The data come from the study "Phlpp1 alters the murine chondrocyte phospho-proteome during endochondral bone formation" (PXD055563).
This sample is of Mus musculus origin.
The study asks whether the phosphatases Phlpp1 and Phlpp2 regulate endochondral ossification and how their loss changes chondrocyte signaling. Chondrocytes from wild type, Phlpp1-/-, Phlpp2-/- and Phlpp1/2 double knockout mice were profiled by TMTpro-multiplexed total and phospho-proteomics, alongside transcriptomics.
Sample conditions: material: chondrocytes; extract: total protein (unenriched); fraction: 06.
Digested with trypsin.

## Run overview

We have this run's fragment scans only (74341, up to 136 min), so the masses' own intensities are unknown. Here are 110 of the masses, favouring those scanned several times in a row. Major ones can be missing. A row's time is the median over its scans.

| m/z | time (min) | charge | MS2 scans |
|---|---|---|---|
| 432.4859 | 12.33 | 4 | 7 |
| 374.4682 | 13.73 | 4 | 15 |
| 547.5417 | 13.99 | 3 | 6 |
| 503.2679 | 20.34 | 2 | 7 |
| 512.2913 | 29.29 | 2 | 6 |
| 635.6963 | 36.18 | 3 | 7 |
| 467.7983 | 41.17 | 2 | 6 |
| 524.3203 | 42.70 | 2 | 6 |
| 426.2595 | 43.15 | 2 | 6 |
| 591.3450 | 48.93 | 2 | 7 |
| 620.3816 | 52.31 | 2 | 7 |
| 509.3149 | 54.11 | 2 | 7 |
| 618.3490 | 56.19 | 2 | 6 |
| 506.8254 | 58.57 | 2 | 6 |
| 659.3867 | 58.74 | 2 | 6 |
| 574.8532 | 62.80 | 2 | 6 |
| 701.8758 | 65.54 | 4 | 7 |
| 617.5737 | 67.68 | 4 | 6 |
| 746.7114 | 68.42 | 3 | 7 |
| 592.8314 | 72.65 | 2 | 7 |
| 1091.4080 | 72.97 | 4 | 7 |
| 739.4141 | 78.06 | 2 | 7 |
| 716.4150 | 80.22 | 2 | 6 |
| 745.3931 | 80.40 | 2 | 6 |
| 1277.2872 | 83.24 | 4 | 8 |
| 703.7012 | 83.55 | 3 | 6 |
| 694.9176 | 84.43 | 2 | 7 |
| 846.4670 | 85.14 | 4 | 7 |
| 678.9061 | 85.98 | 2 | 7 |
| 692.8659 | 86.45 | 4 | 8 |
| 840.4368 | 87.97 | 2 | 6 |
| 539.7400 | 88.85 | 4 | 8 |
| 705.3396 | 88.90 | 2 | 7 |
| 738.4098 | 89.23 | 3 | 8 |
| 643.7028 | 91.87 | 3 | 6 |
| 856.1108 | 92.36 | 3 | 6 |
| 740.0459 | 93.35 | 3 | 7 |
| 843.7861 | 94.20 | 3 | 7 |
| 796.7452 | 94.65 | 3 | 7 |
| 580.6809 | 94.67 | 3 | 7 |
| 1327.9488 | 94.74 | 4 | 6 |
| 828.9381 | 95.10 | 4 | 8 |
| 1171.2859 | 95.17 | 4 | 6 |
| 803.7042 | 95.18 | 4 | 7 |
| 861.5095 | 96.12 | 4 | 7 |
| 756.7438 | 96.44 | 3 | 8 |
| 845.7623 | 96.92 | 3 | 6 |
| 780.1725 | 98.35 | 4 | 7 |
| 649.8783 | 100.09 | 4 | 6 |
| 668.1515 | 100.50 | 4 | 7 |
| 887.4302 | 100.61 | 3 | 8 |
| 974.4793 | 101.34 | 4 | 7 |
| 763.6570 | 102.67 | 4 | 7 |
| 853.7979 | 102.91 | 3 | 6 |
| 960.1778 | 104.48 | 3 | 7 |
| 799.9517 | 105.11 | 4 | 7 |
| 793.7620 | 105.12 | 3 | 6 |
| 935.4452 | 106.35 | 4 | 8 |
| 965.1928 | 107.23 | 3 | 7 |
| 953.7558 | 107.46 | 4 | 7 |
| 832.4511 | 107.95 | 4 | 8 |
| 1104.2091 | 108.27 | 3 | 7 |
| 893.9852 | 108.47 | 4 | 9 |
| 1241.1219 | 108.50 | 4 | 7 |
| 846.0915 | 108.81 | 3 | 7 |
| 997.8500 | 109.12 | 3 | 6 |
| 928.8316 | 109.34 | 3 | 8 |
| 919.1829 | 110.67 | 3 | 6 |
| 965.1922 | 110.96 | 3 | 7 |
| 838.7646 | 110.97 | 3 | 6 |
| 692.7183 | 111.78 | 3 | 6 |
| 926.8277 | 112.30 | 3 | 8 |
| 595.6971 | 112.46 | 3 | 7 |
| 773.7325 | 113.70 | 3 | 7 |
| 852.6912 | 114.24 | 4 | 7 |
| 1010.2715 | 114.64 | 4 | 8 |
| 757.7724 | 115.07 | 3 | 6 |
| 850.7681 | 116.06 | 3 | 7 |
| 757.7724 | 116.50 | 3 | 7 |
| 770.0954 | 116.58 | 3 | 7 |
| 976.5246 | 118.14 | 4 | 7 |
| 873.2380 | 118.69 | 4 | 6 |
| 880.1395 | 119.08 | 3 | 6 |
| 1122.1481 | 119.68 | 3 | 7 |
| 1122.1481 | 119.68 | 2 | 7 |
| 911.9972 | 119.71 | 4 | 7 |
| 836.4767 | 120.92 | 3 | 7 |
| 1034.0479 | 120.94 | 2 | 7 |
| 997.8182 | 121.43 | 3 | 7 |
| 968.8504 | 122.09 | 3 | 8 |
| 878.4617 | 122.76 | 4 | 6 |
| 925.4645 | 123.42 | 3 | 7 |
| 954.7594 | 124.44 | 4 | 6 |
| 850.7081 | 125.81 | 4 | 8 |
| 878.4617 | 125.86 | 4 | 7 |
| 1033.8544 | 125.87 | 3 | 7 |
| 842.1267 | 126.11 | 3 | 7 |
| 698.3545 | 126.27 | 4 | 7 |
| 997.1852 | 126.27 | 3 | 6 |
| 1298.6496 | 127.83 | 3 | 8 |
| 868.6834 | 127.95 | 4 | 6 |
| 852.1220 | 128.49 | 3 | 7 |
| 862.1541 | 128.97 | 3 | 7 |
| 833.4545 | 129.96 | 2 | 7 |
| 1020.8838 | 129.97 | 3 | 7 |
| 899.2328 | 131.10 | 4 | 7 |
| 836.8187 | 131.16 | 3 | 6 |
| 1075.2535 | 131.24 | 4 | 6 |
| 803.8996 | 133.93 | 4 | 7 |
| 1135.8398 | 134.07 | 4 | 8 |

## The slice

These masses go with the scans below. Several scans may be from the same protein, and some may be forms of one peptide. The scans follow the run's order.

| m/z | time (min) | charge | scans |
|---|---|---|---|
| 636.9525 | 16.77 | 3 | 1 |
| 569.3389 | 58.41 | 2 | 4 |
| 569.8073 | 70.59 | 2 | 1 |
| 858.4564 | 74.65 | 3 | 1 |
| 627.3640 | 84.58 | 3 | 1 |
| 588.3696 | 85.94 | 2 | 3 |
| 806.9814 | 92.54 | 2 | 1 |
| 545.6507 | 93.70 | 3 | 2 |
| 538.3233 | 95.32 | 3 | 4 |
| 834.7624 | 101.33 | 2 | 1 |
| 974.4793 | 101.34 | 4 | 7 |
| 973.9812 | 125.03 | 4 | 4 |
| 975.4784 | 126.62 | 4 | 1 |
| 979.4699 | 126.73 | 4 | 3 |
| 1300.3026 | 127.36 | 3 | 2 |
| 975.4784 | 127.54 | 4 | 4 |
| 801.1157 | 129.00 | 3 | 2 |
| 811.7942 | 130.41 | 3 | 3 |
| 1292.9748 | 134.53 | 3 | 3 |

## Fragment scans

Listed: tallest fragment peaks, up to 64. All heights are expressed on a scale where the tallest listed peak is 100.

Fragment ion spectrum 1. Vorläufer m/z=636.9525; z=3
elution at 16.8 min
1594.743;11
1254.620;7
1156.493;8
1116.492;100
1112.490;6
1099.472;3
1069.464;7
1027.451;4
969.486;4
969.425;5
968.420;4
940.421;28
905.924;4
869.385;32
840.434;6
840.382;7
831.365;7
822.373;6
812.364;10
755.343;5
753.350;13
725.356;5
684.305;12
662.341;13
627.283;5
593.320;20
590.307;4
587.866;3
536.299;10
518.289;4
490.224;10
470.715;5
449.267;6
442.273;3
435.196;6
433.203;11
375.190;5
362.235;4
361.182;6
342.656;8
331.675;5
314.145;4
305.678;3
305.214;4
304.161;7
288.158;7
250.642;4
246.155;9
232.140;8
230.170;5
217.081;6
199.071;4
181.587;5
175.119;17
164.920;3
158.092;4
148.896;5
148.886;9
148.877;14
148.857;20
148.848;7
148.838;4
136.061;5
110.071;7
Assigned peaks:
ion	m/z
y1 +R	175.119
y2 +G	232.140
y3 +E	361.182
y4 +E	490.224
y5 +H	627.283
y5++	314.145
y6 +G	684.305
y6++	342.656
y7 +A	755.343
y8 +G	812.364
y9 +G	869.385
y9++	435.196
y10 +A	940.421
y10++	470.715
y11 +E	1069.464
y12 +S	1156.493
b1 +[+304.2071]-G	362.235
b2 +S	449.267
b3 +S	536.299
b4 +G	593.320
b5 +C[+57.0215]	753.350
b6 +S	840.382
b7 +E	969.425
y1-NH3	158.092
b3-H2O	518.289
b6-H2O	822.373
a5	725.356
internal-SE-H2O	199.071
internal-SE	217.081
imm. H	110.071
cleaved tag	305.214
ID: [+304.2071]-GSSGC[+57.0215]SEAGGAGHEEGR
Est. probability: 99%
From: (E3-independent) E2 ubiquitin-conjugating enzyme UBE2O (Ube2o, Q6ZPJ3)

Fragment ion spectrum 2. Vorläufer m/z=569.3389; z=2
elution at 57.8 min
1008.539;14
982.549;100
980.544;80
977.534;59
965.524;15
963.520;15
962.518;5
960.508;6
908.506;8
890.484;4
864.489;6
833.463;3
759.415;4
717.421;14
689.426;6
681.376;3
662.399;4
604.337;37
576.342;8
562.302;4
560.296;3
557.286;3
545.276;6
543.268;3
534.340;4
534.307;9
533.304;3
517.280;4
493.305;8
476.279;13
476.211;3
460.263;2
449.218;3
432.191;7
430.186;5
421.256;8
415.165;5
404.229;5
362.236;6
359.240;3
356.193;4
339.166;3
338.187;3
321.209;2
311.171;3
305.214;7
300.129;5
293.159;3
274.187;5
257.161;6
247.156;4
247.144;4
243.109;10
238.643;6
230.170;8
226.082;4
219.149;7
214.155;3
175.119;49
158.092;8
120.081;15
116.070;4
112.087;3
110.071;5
Assigned peaks:
ion	m/z
y1 +R	175.119
y2 +V	274.187
y3 +F	421.256
y4 +I	534.340
y5 +Q	662.399
b1 +[+304.2071]-G	362.236
b2 +N	476.279
b3 +Q	604.337
b4 +I	717.421
b5 +F	864.489
y1-NH3	158.092
y2-NH3	257.161
y3-NH3	404.229
y6-NH3	759.415
a3	576.342
a4	689.426
internal-NQI	356.193
imm. R-NH3	112.087
imm. F	120.081
cleaved tag	305.214
ID: [+304.2071]-GNQIFVR
Est. probability: 99%
From: Myelin expression factor 2 (Myef2, Q8C854)

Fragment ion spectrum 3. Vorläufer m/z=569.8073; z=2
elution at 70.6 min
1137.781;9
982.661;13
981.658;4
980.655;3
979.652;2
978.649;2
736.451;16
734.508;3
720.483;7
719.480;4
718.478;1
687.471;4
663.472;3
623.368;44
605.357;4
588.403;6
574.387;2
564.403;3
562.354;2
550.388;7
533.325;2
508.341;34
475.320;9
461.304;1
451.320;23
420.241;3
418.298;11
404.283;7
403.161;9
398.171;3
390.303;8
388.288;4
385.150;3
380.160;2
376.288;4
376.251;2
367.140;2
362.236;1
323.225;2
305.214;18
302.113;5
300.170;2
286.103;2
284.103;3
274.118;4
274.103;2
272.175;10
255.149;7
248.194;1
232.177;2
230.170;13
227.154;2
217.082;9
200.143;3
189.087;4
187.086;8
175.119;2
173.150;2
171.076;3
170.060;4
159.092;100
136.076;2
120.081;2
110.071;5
Assigned peaks:
ion	m/z
y1 +K[+304.2071]	451.320
y2 +G	508.341
y3 +D	623.368
y4 +I	736.451
b3 +[+42.0106]-M[+15.9949]VN	403.161
y3-H2O	605.357
b3-H2O	385.150
cleaved tag	305.214
ID: [+42.0106]-M[+15.9949]VNIDGK[+304.2071]
Est. probability: 95%
From: Ras-related protein Rab-2B (Rab2b, P59279)

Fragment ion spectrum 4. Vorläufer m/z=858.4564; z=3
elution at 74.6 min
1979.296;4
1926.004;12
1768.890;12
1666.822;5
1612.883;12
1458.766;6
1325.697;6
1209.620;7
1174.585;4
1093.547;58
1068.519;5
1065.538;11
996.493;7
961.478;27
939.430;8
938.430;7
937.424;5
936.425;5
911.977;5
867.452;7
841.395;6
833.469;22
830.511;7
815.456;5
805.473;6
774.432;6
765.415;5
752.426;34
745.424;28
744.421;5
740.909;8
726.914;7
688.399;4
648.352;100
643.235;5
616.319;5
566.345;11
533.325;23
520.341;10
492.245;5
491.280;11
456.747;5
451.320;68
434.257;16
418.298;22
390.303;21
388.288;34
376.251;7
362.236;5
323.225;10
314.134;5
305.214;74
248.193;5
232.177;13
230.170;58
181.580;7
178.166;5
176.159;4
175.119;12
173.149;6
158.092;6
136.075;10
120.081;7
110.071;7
Assigned peaks:
ion	m/z
y1 +K[+304.2071]	451.320
y2 +D	566.345
y3 +W	752.426
y4 +D	867.452
y5 +E	996.493
y6 +P	1093.547
y8 +SK[+304.2071]	1612.883
y11 +PTD	1926.004
b1 +[+304.2071]-I	418.298
b2 +D	533.325
b3 +D	648.352
b6 +PTD	961.478
b8++ +SK[+304.2071]	740.909
a1	390.303
internal-DPT	314.134
internal-SK[+304.2071]	520.341
internal-PEDWD	643.235
internal-K[+304.2071]PED	774.432
internal-PTDSK[+304.2071]	833.469
cleaved tag	305.214
ID: [+304.2071]-IDDPTDSK[+304.2071]PEDWDK[+304.2071]
Est. probability: 99%
From: Calreticulin (Calr, P14211)

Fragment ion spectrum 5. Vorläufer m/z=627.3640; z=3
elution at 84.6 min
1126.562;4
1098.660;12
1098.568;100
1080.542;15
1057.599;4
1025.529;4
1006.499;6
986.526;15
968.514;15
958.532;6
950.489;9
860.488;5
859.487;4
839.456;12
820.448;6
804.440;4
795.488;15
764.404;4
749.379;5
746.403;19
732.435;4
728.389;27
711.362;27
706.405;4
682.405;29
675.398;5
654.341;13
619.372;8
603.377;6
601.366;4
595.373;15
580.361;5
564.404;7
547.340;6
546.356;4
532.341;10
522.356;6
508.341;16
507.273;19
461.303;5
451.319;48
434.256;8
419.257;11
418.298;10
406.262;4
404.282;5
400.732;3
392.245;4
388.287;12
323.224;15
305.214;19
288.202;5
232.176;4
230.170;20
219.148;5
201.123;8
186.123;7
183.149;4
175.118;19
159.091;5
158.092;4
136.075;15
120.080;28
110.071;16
Assigned peaks:
ion	m/z
y1 +K[+304.2071]	451.319
y2 +G	508.341
y3 +S	595.373
y4 +S	682.405
y5 +L	795.488
b5	839.456
b6 +F	986.526
b6-H2O	968.514
a6	958.532
imm. F	120.080
cleaved tag	305.214
ID: SDFGK[+304.2071]FVLSSGK[+304.2071]
Est. probability: 99%
From: Calreticulin (Calr, P14211)

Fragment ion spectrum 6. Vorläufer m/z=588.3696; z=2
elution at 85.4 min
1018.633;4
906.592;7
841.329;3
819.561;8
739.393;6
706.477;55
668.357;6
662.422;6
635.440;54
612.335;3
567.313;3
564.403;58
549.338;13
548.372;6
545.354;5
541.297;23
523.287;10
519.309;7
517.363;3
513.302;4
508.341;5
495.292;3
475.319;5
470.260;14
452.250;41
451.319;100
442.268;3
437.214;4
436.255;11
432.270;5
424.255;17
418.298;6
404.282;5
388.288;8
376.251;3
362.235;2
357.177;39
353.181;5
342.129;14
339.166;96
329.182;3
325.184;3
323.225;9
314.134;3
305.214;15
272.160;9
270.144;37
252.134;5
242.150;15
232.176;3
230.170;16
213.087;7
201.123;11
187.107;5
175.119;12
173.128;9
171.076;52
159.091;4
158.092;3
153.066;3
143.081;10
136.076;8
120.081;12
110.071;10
Assigned peaks: none made
ID: no confident match

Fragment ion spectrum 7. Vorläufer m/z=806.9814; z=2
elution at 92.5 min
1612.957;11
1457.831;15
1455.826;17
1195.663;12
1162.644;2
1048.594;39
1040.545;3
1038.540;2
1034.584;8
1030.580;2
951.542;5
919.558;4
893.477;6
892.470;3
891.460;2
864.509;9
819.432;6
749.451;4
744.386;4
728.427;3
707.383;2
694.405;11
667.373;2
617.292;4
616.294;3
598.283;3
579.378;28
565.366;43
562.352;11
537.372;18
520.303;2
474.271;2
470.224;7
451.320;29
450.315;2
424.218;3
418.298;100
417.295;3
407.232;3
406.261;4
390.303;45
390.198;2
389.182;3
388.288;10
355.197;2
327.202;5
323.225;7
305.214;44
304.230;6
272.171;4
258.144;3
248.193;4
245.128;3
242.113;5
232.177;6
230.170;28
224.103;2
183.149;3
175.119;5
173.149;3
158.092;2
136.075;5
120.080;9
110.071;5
Assigned peaks:
ion	m/z
y1 +K[+304.2071]	451.320
y2 +Q	579.378
y3 +D	694.405
y5 +GL	864.509
y6 +S	951.542
y7 +P	1048.594
y8 +F	1195.663
b1 +[+304.2071]-L	418.298
b2 +F	565.366
b4 +PS	749.451
b6 +GL	919.558
b7 +D	1034.584
b8 +Q	1162.644
y2-NH3	562.352
y7-H2O	1030.580
a1	390.303
a2	537.372
prec	1612.957
internal-PSG-H2O	224.103
internal-PSG	242.113
internal-FP	245.128
internal-SGL	258.144
internal-PSGL	355.197
internal-FPSG	389.182
internal-PSGLD	470.224
internal-PSGLDQ	598.283
imm. F	120.080
cleaved tag	305.214
ID: [+304.2071]-LFPSGLDQK[+304.2071]
Est. probability: 99%
From: Calreticulin (Calr, P14211)

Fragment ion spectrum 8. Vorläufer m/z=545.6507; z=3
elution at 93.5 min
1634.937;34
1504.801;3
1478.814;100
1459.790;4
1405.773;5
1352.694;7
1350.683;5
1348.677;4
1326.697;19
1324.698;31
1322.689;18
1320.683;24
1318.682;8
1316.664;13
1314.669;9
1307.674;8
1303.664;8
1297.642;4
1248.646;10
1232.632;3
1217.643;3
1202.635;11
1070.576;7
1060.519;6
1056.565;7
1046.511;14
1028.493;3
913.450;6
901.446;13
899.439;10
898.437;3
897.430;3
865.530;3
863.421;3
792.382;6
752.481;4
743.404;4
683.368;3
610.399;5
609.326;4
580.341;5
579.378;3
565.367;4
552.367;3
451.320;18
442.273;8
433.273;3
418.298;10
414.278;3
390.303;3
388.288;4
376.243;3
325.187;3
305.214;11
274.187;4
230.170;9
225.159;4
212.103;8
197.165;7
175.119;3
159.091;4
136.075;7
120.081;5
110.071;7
Assigned peaks:
ion	m/z
y1 +K[+304.2071]	451.320
y2 +Q	579.378
y7	1070.576
y8 +F	1217.643
y8++	609.326
b1 +[+304.2071]-L	418.298
b2 +F	565.367
b7	1056.565
a1	390.303
prec	1634.937
imm. F	120.081
cleaved tag	305.214
ID: [+304.2071]-LFPSGLDQK[+304.2071] with a sodium ion in place of a proton (+21.982 Da) (unlocalised)
Est. probability: 35%
Lower-ranked matches: another sequence or form - 65%
From: Calreticulin (Calr, P14211), if the peptide is right

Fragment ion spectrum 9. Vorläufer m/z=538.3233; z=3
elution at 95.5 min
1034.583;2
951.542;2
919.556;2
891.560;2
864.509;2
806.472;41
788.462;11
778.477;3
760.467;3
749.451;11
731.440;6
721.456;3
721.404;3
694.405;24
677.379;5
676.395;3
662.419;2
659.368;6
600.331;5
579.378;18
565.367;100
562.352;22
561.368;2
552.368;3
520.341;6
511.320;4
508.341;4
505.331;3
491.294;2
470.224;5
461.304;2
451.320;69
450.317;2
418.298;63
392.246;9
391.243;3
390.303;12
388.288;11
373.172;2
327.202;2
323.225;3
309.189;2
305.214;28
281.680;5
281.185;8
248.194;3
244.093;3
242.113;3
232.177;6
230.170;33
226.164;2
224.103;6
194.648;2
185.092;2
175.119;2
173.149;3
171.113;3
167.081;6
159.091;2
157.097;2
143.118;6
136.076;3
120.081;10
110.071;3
Same neutral mass as scan 7, at another charge, but 3 min later. Shared peaks include that scan's b4, b6, b7, y1, y2, y3, y5 and y6.
Assigned peaks:
ion	m/z
y1 +K[+304.2071]	451.320
y1++	226.164
y2 +Q	579.378
y3 +D	694.405
y5 +GL	864.509
y6 +S	951.542
b1 +[+304.2071]-L	418.298
b2 +F	565.367
b3 +P	662.419
b4 +S	749.451
b5 +G	806.472
b6 +L	919.556
b7 +D	1034.583
y2-H2O	561.368
y2-NH3	562.352
y2-NH3++	281.680
y3-H2O	676.395
y3-NH3	677.379
b4-H2O	731.440
b5-H2O	788.462
a1	390.303
a4	721.456
a5	778.477
a6	891.560
internal-GL-CO	143.118
internal-PS-CO	157.097
internal-PS-H2O	167.081
internal-GL	171.113
internal-PS	185.092
internal-PSG-H2O	224.103
internal-PSG	242.113
internal-DQ	244.093
internal-SGLD	373.172
internal-PSGLD	470.224
imm. F	120.081
cleaved tag	305.214
ID: [+304.2071]-LFPSGLDQK[+304.2071]
Est. probability: 99%
From: Calreticulin (Calr, P14211)

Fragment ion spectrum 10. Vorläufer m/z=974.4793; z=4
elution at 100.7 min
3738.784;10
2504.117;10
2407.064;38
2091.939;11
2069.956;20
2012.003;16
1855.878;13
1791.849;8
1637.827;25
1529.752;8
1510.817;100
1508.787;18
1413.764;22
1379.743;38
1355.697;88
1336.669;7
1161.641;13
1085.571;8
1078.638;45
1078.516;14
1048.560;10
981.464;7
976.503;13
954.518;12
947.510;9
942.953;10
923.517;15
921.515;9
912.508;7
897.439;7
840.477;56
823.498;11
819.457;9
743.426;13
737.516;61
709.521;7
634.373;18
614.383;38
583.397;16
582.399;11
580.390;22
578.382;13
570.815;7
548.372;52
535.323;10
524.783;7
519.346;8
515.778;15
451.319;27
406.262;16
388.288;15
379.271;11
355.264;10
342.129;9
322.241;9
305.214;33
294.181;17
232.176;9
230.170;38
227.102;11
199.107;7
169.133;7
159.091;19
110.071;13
Assigned peaks:
ion	m/z
y1 +K[+304.2071]	451.319
y2 +Y	614.383
y3 +E	743.426
y4 +P	840.477
y5 +N	954.518
y14	2012.003
b1 +[+304.2071]-K[+304.2071]	737.516
b4 +PED	1078.638
b6 +WD	1379.743
b7 +E	1508.787
b8 +E	1637.827
b12	2091.939
b14 +WE	2407.064
b15 +P	2504.117
a1	709.521
internal-PPV	294.181
internal-PED	342.129
internal-PPVIQ	535.323
imm. W	159.091
cleaved tag	305.214
ID: [+304.2071]-K[+304.2071]PEDWDEEMDGEWEPPVIQNPEYK[+304.2071] plus a sodium ion in place of a proton (+21.982 Da), site not determined
Est. probability: 90%
From: Calreticulin (Calr, P14211)

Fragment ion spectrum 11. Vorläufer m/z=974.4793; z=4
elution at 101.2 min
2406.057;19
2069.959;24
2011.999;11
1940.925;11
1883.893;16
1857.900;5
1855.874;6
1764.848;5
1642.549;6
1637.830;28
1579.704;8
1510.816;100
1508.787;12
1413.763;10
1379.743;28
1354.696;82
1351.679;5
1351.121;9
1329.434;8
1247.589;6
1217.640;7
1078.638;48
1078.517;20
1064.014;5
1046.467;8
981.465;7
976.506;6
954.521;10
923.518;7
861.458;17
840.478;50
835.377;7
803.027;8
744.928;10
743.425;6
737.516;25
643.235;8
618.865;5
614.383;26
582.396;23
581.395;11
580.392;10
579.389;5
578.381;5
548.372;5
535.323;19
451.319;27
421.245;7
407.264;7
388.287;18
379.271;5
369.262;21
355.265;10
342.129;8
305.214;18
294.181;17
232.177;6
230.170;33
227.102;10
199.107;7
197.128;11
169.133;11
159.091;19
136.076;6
Assigned peaks: none made
ID: unknown

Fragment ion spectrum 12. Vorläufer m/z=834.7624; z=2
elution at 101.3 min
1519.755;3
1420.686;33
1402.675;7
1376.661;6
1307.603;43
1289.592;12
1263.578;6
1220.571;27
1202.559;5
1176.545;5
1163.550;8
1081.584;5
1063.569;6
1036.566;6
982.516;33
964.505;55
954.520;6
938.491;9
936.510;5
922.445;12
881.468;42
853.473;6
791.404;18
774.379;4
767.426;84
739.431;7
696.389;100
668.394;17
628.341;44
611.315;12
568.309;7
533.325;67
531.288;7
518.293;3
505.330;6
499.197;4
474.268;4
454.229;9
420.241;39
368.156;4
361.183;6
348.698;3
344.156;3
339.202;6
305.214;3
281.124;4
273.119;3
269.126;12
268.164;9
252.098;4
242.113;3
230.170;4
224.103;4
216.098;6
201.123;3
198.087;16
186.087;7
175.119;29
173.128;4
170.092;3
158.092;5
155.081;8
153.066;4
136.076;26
Assigned peaks: none made
ID: no confident match

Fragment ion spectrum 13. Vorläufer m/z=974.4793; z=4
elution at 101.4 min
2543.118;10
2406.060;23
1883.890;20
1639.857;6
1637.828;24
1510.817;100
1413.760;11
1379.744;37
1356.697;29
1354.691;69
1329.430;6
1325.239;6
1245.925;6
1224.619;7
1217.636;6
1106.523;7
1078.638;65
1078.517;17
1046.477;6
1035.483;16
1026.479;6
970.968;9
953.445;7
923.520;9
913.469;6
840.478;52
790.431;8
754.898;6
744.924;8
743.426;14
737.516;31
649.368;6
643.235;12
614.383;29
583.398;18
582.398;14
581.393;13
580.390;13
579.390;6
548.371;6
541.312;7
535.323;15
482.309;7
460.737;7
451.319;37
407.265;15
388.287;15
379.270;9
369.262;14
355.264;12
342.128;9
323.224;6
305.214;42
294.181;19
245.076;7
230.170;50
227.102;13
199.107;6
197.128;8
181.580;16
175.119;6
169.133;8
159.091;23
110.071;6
Assigned peaks: none made
ID: unassigned

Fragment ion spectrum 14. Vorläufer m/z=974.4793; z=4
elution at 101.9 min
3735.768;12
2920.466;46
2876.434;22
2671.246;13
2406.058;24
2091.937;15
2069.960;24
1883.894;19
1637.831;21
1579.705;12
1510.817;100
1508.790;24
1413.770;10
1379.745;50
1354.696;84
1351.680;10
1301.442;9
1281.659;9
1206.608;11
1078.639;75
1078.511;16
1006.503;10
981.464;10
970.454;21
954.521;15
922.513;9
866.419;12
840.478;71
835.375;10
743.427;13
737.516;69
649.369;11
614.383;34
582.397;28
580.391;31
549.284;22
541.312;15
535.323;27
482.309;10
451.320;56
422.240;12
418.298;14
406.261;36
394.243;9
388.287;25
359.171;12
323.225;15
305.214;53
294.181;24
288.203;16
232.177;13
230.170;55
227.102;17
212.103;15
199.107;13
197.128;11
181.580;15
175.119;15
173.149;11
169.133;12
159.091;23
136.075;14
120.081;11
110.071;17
Assigned peaks: none made
ID: unassigned

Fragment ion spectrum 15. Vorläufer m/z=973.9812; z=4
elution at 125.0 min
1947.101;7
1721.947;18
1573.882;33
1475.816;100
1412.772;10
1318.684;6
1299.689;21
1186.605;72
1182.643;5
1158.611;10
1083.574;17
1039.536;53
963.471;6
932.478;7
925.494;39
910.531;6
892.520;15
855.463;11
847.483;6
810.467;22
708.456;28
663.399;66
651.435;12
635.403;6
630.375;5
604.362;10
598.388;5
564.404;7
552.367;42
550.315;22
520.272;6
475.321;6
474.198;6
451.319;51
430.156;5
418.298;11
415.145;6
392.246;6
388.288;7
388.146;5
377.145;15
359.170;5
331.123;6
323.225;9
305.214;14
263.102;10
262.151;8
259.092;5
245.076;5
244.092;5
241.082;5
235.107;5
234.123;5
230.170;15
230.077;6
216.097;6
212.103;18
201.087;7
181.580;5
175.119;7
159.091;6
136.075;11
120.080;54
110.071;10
Assigned peaks:
ion	m/z
y1 +K[+304.2071]	451.319
y2 +T	552.367
y3 +V	651.435
y4 +G	708.456
y5 +W[+15.9949]	910.531
b1 +[+304.2071]-S	392.246
b3 +GT	550.315
b4 +I	663.399
b5 +F	810.467
b6 +D	925.494
b7 +N	1039.536
b8 +F	1186.605
b9 +L	1299.689
b10 +I	1412.772
y5-H2O	892.520
a4	635.403
a8	1158.611
internal-EA	201.087
internal-TN	216.097
internal-DN	230.077
internal-AY	235.107
internal-EE-H2O	241.082
internal-NE	244.092
internal-DE	245.076
internal-EE	259.092
internal-FD	263.102
internal-TND	331.123
internal-W[+15.9949]GV	359.170
internal-FDN	377.145
internal-NDEA	430.156
imm. F	120.080
imm. Y	136.075
imm. W	159.091
cleaved tag	305.214
ID: [+304.2071]-SGTIFDNFLITNDEAYAEEFGNETW[+15.9949]GVTK[+304.2071]
Est. probability: 90%
From: Calreticulin (Calr, P14211)

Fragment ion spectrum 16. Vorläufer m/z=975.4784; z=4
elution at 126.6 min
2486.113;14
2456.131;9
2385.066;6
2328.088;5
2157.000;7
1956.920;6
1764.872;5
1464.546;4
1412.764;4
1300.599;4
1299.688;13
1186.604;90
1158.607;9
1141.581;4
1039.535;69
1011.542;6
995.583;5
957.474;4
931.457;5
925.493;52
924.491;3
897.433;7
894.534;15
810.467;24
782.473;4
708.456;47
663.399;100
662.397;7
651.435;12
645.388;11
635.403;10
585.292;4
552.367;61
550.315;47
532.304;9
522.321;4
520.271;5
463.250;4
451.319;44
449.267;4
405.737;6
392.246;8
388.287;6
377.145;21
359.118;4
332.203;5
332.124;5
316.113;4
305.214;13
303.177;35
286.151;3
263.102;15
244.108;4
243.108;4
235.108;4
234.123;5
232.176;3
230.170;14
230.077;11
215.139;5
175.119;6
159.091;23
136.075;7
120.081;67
Relative to scan 15, the neutral mass is about 5.99 Da heavier. The peaks in common include that scan's b7, b8, b9, b10, y1, y2, y3 and y4.
Assigned peaks:
ion	m/z
y1 +K[+304.2071]	451.319
y2 +T	552.367
y3 +V	651.435
y4 +G	708.456
y5 +W	894.534
y6 +T	995.583
y13++	897.433
y14 +Y	1956.920
y16 +EA	2157.000
y20++	1300.599
b1 +[+304.2071]-S	392.246
b2 +G	449.267
b3 +T	550.315
b4 +I	663.399
b5 +F	810.467
b6 +D	925.493
b7 +N	1039.535
b8 +F	1186.604
b9 +L	1299.688
b10 +I	1412.764
b3-H2O	532.304
b4-H2O	645.388
a3	522.321
a4	635.403
a5	782.473
a7	1011.542
a8	1158.607
internal-TI	215.139
internal-DN	230.077
internal-AY	235.108
internal-WG	244.108
internal-FD	263.102
internal-DEA	316.113
internal-NDE	359.118
internal-FDN	377.145
imm. F	120.081
imm. Y	136.075
imm. W	159.091
cleaved tag	305.214
ID: [+304.2071]-SGTIFDNFLITNDEAYAEEFGNETWGVTK[+304.2071], carrying a sodium ion in place of a proton (+21.982 Da) at an undetermined site
Est. probability: 90%
From: Calreticulin (Calr, P14211)

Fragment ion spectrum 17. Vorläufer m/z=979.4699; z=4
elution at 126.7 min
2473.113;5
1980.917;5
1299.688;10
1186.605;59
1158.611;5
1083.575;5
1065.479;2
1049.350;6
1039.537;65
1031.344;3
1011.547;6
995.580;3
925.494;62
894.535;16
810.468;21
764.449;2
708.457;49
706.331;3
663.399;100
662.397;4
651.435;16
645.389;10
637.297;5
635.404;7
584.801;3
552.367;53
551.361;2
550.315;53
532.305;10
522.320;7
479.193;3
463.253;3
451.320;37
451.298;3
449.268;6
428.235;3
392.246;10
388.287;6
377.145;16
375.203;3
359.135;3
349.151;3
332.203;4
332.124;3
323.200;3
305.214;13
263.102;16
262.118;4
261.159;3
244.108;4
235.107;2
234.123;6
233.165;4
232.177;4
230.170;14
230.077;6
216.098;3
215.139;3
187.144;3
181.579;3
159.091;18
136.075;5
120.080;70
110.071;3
Relative to scan 16, this peptide measures about 15.97 Da heavier. Shared peaks include scan 16's b8, b9, y1, y2, y3, y4, y5 and y6.
Assigned peaks:
ion	m/z
y1 +K[+304.2071]	451.320
y2 +T	552.367
y3 +V	651.435
y4 +G	708.457
y5 +W	894.535
y6 +T	995.580
b1 +[+304.2071]-S	392.246
b2 +G	449.268
b3 +T	550.315
b4 +I	663.399
b5 +F	810.468
b6 +D	925.494
b7 +N	1039.537
b8 +F	1186.605
b9 +L	1299.688
b15	1980.917
b19	2473.113
b3-H2O	532.305
b4-H2O	645.389
a3	522.320
a4	635.404
a7	1011.547
a8	1158.611
internal-TI-CO	187.144
internal-TI	215.139
internal-TN	216.098
internal-DN	230.077
internal-IF-CO	233.165
internal-NF-CO	234.123
internal-AY	235.107
internal-WG	244.108
internal-IF	261.159
internal-NF	262.118
internal-FD	263.102
internal-NFL	375.203
internal-FDN	377.145
imm. F	120.080
imm. Y	136.075
imm. W	159.091
cleaved tag	305.214
ID: [+304.2071]-SGTIFDNFLITNDEAYAEEFGNETWGVTK[+304.2071] and a calcium ion in place of two protons (+37.947 Da), position not fixed by the fragments
Est. probability: 90%
From: Calreticulin (Calr, P14211)

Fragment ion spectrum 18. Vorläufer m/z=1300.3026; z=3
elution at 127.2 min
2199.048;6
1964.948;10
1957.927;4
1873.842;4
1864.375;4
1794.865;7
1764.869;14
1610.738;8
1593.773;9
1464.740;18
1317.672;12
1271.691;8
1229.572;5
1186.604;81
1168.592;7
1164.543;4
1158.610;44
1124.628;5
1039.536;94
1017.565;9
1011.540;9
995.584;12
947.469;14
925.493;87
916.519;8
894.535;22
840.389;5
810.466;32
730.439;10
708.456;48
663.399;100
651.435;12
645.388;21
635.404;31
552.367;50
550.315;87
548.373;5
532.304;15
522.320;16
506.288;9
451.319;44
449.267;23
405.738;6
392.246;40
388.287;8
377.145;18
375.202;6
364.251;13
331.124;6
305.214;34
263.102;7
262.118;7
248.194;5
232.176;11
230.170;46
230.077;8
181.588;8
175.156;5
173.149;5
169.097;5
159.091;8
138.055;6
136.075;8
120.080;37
The same neutral mass as scan 16, at another charge. A modification may sit on another residue here, which would move the fragments between the two sites. Recurring here: scan 16's b7, b8, y1, y2, y3, y4, y5 and y6.
Assigned peaks:
ion	m/z
y1 +K[+304.2071]	451.319
y2 +T	552.367
y3 +V	651.435
y4 +G	708.456
y5 +W	894.535
y6 +T	995.584
y7 +E	1124.628
b1 +[+304.2071]-S	392.246
b2 +G	449.267
b3 +T	550.315
b4 +I	663.399
b5 +F	810.466
b6 +D	925.493
b7 +N	1039.536
b8 +F	1186.604
b13	1764.869
b15 +EA	1964.948
b17 +YA	2199.048
b3-H2O	532.304
b4-H2O	645.388
b8-H2O	1168.592
a1	364.251
a3	522.320
a4	635.404
a7	1011.540
a8	1158.610
internal-DN	230.077
internal-NF	262.118
internal-FD	263.102
internal-NFL	375.202
internal-FDN	377.145
imm. F	120.080
imm. Y	136.075
imm. W	159.091
cleaved tag	305.214
ID: [+304.2071]-SGTIFDNFLITNDEAYAEEFGNETWGVTK[+304.2071] + a sodium ion in place of a proton (+21.982 Da) (site open)
Est. probability: 90%
From: Calreticulin (Calr, P14211)

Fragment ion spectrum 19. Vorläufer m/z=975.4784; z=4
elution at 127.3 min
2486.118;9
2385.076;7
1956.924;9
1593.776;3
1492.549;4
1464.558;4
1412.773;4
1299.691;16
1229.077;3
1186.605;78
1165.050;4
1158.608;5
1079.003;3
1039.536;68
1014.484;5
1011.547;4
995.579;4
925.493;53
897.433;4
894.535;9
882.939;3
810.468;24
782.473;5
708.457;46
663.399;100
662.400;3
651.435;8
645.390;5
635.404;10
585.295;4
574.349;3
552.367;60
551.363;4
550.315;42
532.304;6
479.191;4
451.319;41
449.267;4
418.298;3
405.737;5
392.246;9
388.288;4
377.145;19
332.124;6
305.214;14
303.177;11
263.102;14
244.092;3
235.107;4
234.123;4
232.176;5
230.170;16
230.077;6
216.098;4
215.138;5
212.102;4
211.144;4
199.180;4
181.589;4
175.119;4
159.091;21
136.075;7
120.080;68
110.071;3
Same precursor as scan 16. The peaks in common include that scan's y1, y2, y3, y4, y5, y6, y13++ and y14.
Assigned peaks:
ion	m/z
y1 +K[+304.2071]	451.319
y2 +T	552.367
y3 +V	651.435
y4 +G	708.457
y5 +W	894.535
y6 +T	995.579
y11	1593.776
y13++ +AE	897.433
y14 +Y	1956.924
y15++ +A	1014.484
y16++ +E	1079.003
b1 +[+304.2071]-S	392.246
b2 +G	449.267
b3 +T	550.315
b4 +I	663.399
b5 +F	810.468
b6 +D	925.493
b7 +N	1039.536
b8 +F	1186.605
b9 +L	1299.691
b10 +I	1412.773
b3-H2O	532.304
b4-H2O	645.390
a4	635.404
a5	782.473
a7	1011.547
a8	1158.608
internal-TI	215.138
internal-TN	216.098
internal-DN	230.077
internal-AY	235.107
internal-FD	263.102
internal-FDN	377.145
imm. F	120.080
imm. Y	136.075
imm. W	159.091
cleaved tag	305.214
ID: [+304.2071]-SGTIFDNFLITNDEAYAEEFGNETWGVTK[+304.2071] with a sodium ion in place of a proton (+21.982 Da) (unlocalised)
Est. probability: 90%
From: Calreticulin (Calr, P14211)

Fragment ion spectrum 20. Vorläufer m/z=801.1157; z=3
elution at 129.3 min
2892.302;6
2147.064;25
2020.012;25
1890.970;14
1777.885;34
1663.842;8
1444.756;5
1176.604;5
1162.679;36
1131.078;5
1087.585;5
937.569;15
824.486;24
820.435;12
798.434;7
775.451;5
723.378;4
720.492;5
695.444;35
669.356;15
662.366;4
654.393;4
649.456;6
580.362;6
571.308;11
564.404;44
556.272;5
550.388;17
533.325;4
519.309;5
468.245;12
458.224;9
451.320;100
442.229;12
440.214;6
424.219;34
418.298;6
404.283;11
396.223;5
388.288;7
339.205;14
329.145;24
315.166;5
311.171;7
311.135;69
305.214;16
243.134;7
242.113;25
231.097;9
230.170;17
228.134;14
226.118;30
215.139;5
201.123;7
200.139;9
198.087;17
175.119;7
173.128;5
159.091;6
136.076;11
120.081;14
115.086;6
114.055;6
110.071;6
Assigned peaks:
ion	m/z
y1 +K[+304.2071]	451.320
y2 +L	564.404
y3 +M	695.444
y4 +E	824.486
y5 +L	937.569
y7 +PQ	1162.679
b1 +[+42.0106]-A	114.055
b2 +Q	242.113
b3 +S	329.145
b4 +I	442.229
b5 +N	556.272
b6 +I	669.356
b3-H2O	311.135
b4-H2O	424.219
internal-SI-CO	173.128
internal-IN-CO	200.139
internal-SI	201.123
internal-IT	215.139
internal-PQ	226.118
internal-IN	228.134
internal-TE	231.097
internal-EL	243.134
internal-SIN	315.166
internal-LPQ	339.205
internal-NITE	458.224
internal-PQLE	468.245
cleaved tag	305.214
ID: [+42.0106]-AQSINITELNLPQLEMLK[+304.2071]
Est. probability: 99%
From: Prefoldin subunit 5 (Pfdn5, Q9WU28)

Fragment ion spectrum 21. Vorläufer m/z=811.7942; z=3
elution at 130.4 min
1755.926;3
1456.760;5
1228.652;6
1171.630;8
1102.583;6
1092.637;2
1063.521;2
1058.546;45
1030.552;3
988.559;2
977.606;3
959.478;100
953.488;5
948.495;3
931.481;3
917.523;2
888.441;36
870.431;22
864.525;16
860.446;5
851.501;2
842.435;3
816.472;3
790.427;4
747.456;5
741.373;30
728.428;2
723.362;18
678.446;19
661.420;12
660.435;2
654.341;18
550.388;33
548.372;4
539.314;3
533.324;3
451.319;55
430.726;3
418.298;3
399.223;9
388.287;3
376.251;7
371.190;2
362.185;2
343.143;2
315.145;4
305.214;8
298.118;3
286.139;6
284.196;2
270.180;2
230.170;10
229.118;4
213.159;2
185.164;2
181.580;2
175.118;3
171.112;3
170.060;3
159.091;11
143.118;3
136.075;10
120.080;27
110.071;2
Assigned peaks:
ion	m/z
y1 +K[+304.2071]	451.319
y2 +V	550.388
y3 +Q	678.446
y4 +W	864.525
y5 +L	977.606
y6 +D	1092.637
b1 +[+304.2071]-A	376.251
b2 +Y	539.314
b3 +D	654.341
b4 +S	741.373
b5 +F	888.441
b6 +A	959.478
b7 +V	1058.546
b8 +L	1171.630
b9 +G	1228.652
b11 +LD	1456.760
b13 +LW	1755.926
y3-H2O	660.435
y3-NH3	661.420
b4-H2O	723.362
b5-H2O	870.431
a5	860.446
a6	931.481
a7	1030.552
internal-AV-CO	143.118
internal-AV	171.112
internal-VL-CO	185.164
internal-VL	213.159
internal-LD	229.118
internal-VLG	270.180
internal-AVL	284.196
internal-GLD	286.139
internal-WQ	315.145
internal-LGLD	399.223
imm. F	120.080
imm. Y	136.075
imm. W	159.091
cleaved tag	305.214
ID: [+304.2071]-AYDSFAVLGLDLWQVK[+304.2071]
Est. probability: 99%
From: Calreticulin (Calr, P14211)

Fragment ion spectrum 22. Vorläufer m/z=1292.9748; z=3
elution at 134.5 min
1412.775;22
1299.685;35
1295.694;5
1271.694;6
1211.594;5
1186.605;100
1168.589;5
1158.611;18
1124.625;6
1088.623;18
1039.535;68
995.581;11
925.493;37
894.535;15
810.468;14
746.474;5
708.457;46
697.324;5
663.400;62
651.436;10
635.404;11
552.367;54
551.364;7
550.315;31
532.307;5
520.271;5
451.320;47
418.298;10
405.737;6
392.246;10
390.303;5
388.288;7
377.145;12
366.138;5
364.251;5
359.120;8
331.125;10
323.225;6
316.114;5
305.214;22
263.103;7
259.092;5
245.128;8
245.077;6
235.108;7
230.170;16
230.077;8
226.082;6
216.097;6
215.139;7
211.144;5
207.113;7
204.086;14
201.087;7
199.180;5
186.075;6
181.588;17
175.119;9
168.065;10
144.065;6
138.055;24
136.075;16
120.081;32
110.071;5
Against scan 15, this peptide measures about 15.99 Da lighter. Shared peaks include that scan's b7, b8, b9, b10, y1, y2, y3 and y4. Moved by the same mass: scan 15's y5 to 894.535.
Assigned peaks:
ion	m/z
y1 +K[+304.2071]	451.320
y2 +T	552.367
y3 +V	651.436
y4 +G	708.457
y5 +W	894.535
y6 +T	995.581
y7 +E	1124.625
y9 +GN	1295.694
b1 +[+304.2071]-S	392.246
b3 +GT	550.315
b4 +I	663.400
b5 +F	810.468
b6 +D	925.493
b7 +N	1039.535
b8 +F	1186.605
b9 +L	1299.685
b10 +I	1412.775
b3-H2O	532.307
b8-H2O	1168.589
a1	364.251
a4	635.404
a8	1158.611
a9	1271.694
internal-EA	201.087
internal-AY-CO	207.113
internal-TI	215.139
internal-TN	216.097
internal-DN	230.077
internal-AY	235.108
internal-DE	245.077
internal-EE	259.092
internal-FD	263.103
internal-DEA	316.114
internal-TND	331.125
internal-NDE	359.120
internal-FDN	377.145
imm. F	120.081
imm. Y	136.075
cleaved tag	305.214
ID: [+304.2071]-SGTIFDNFLITNDEAYAEEFGNETWGVTK[+304.2071]
Est. probability: 99%
From: Calreticulin (Calr, P14211)

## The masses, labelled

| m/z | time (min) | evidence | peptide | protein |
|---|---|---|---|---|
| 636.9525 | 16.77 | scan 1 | [+304.2071]-GSSGC[+57.0215]SEAGGAGHEEGR | Ube2o |
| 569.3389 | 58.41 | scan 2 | [+304.2071]-GNQIFVR | Myef2 |
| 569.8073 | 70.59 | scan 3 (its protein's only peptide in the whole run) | [+42.0106]-M[+15.9949]VNIDGK[+304.2071] | Rab2b (rests on one peptide) |
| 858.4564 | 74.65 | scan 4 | [+304.2071]-IDDPTDSK[+304.2071]PEDWDK[+304.2071] | Calr |
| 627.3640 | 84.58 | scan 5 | SDFGK[+304.2071]FVLSSGK[+304.2071] | Calr |
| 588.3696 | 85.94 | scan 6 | not assigned | - |
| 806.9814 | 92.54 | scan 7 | [+304.2071]-LFPSGLDQK[+304.2071] | Calr |
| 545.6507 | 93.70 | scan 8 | [+304.2071]-LFPSGLDQK[+304.2071] with a sodium ion in place of a proton (+21.982 Da) (unlocalised) (only a guess) | Calr, if the peptide is right |
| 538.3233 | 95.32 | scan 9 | [+304.2071]-LFPSGLDQK[+304.2071] | Calr |
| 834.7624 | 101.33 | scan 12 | not assigned | - |
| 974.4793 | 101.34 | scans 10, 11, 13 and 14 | [+304.2071]-K[+304.2071]PEDWDEEMDGEWEPPVIQNPEYK[+304.2071] with a sodium ion in place of a proton (+21.982 Da) (unlocalised) | Calr |
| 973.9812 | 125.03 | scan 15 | [+304.2071]-SGTIFDNFLITNDEAYAEEFGNETW[+15.9949]GVTK[+304.2071] | Calr |
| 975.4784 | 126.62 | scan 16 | [+304.2071]-SGTIFDNFLITNDEAYAEEFGNETWGVTK[+304.2071] with a sodium ion in place of a proton (+21.982 Da) (unlocalised) | Calr |
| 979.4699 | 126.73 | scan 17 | [+304.2071]-SGTIFDNFLITNDEAYAEEFGNETWGVTK[+304.2071], carrying a calcium ion in place of two protons (+37.947 Da) at an undetermined site | Calr |
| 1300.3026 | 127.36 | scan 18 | [+304.2071]-SGTIFDNFLITNDEAYAEEFGNETWGVTK[+304.2071] with a sodium ion in place of a proton (+21.982 Da) (unlocalised) | Calr |
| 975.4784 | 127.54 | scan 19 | [+304.2071]-SGTIFDNFLITNDEAYAEEFGNETWGVTK[+304.2071] plus a sodium ion in place of a proton (+21.982 Da), site not determined | Calr |
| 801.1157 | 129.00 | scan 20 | [+42.0106]-AQSINITELNLPQLEMLK[+304.2071] | Pfdn5 |
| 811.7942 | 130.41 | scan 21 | [+304.2071]-AYDSFAVLGLDLWQVK[+304.2071] | Calr |
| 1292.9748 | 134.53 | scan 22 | [+304.2071]-SGTIFDNFLITNDEAYAEEFGNETWGVTK[+304.2071] | Calr |

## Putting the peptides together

- Scans 4, 5, 7, 9, 10, 15, 16, 17, 18, 19, 21 and 22: 6 peptides of Calreticulin (Calr, P14211). These scans cover residues 44-55, 112-120, 225-238, 249-272 and 307-351 of its 416 residues. Scan 8 may belong here too.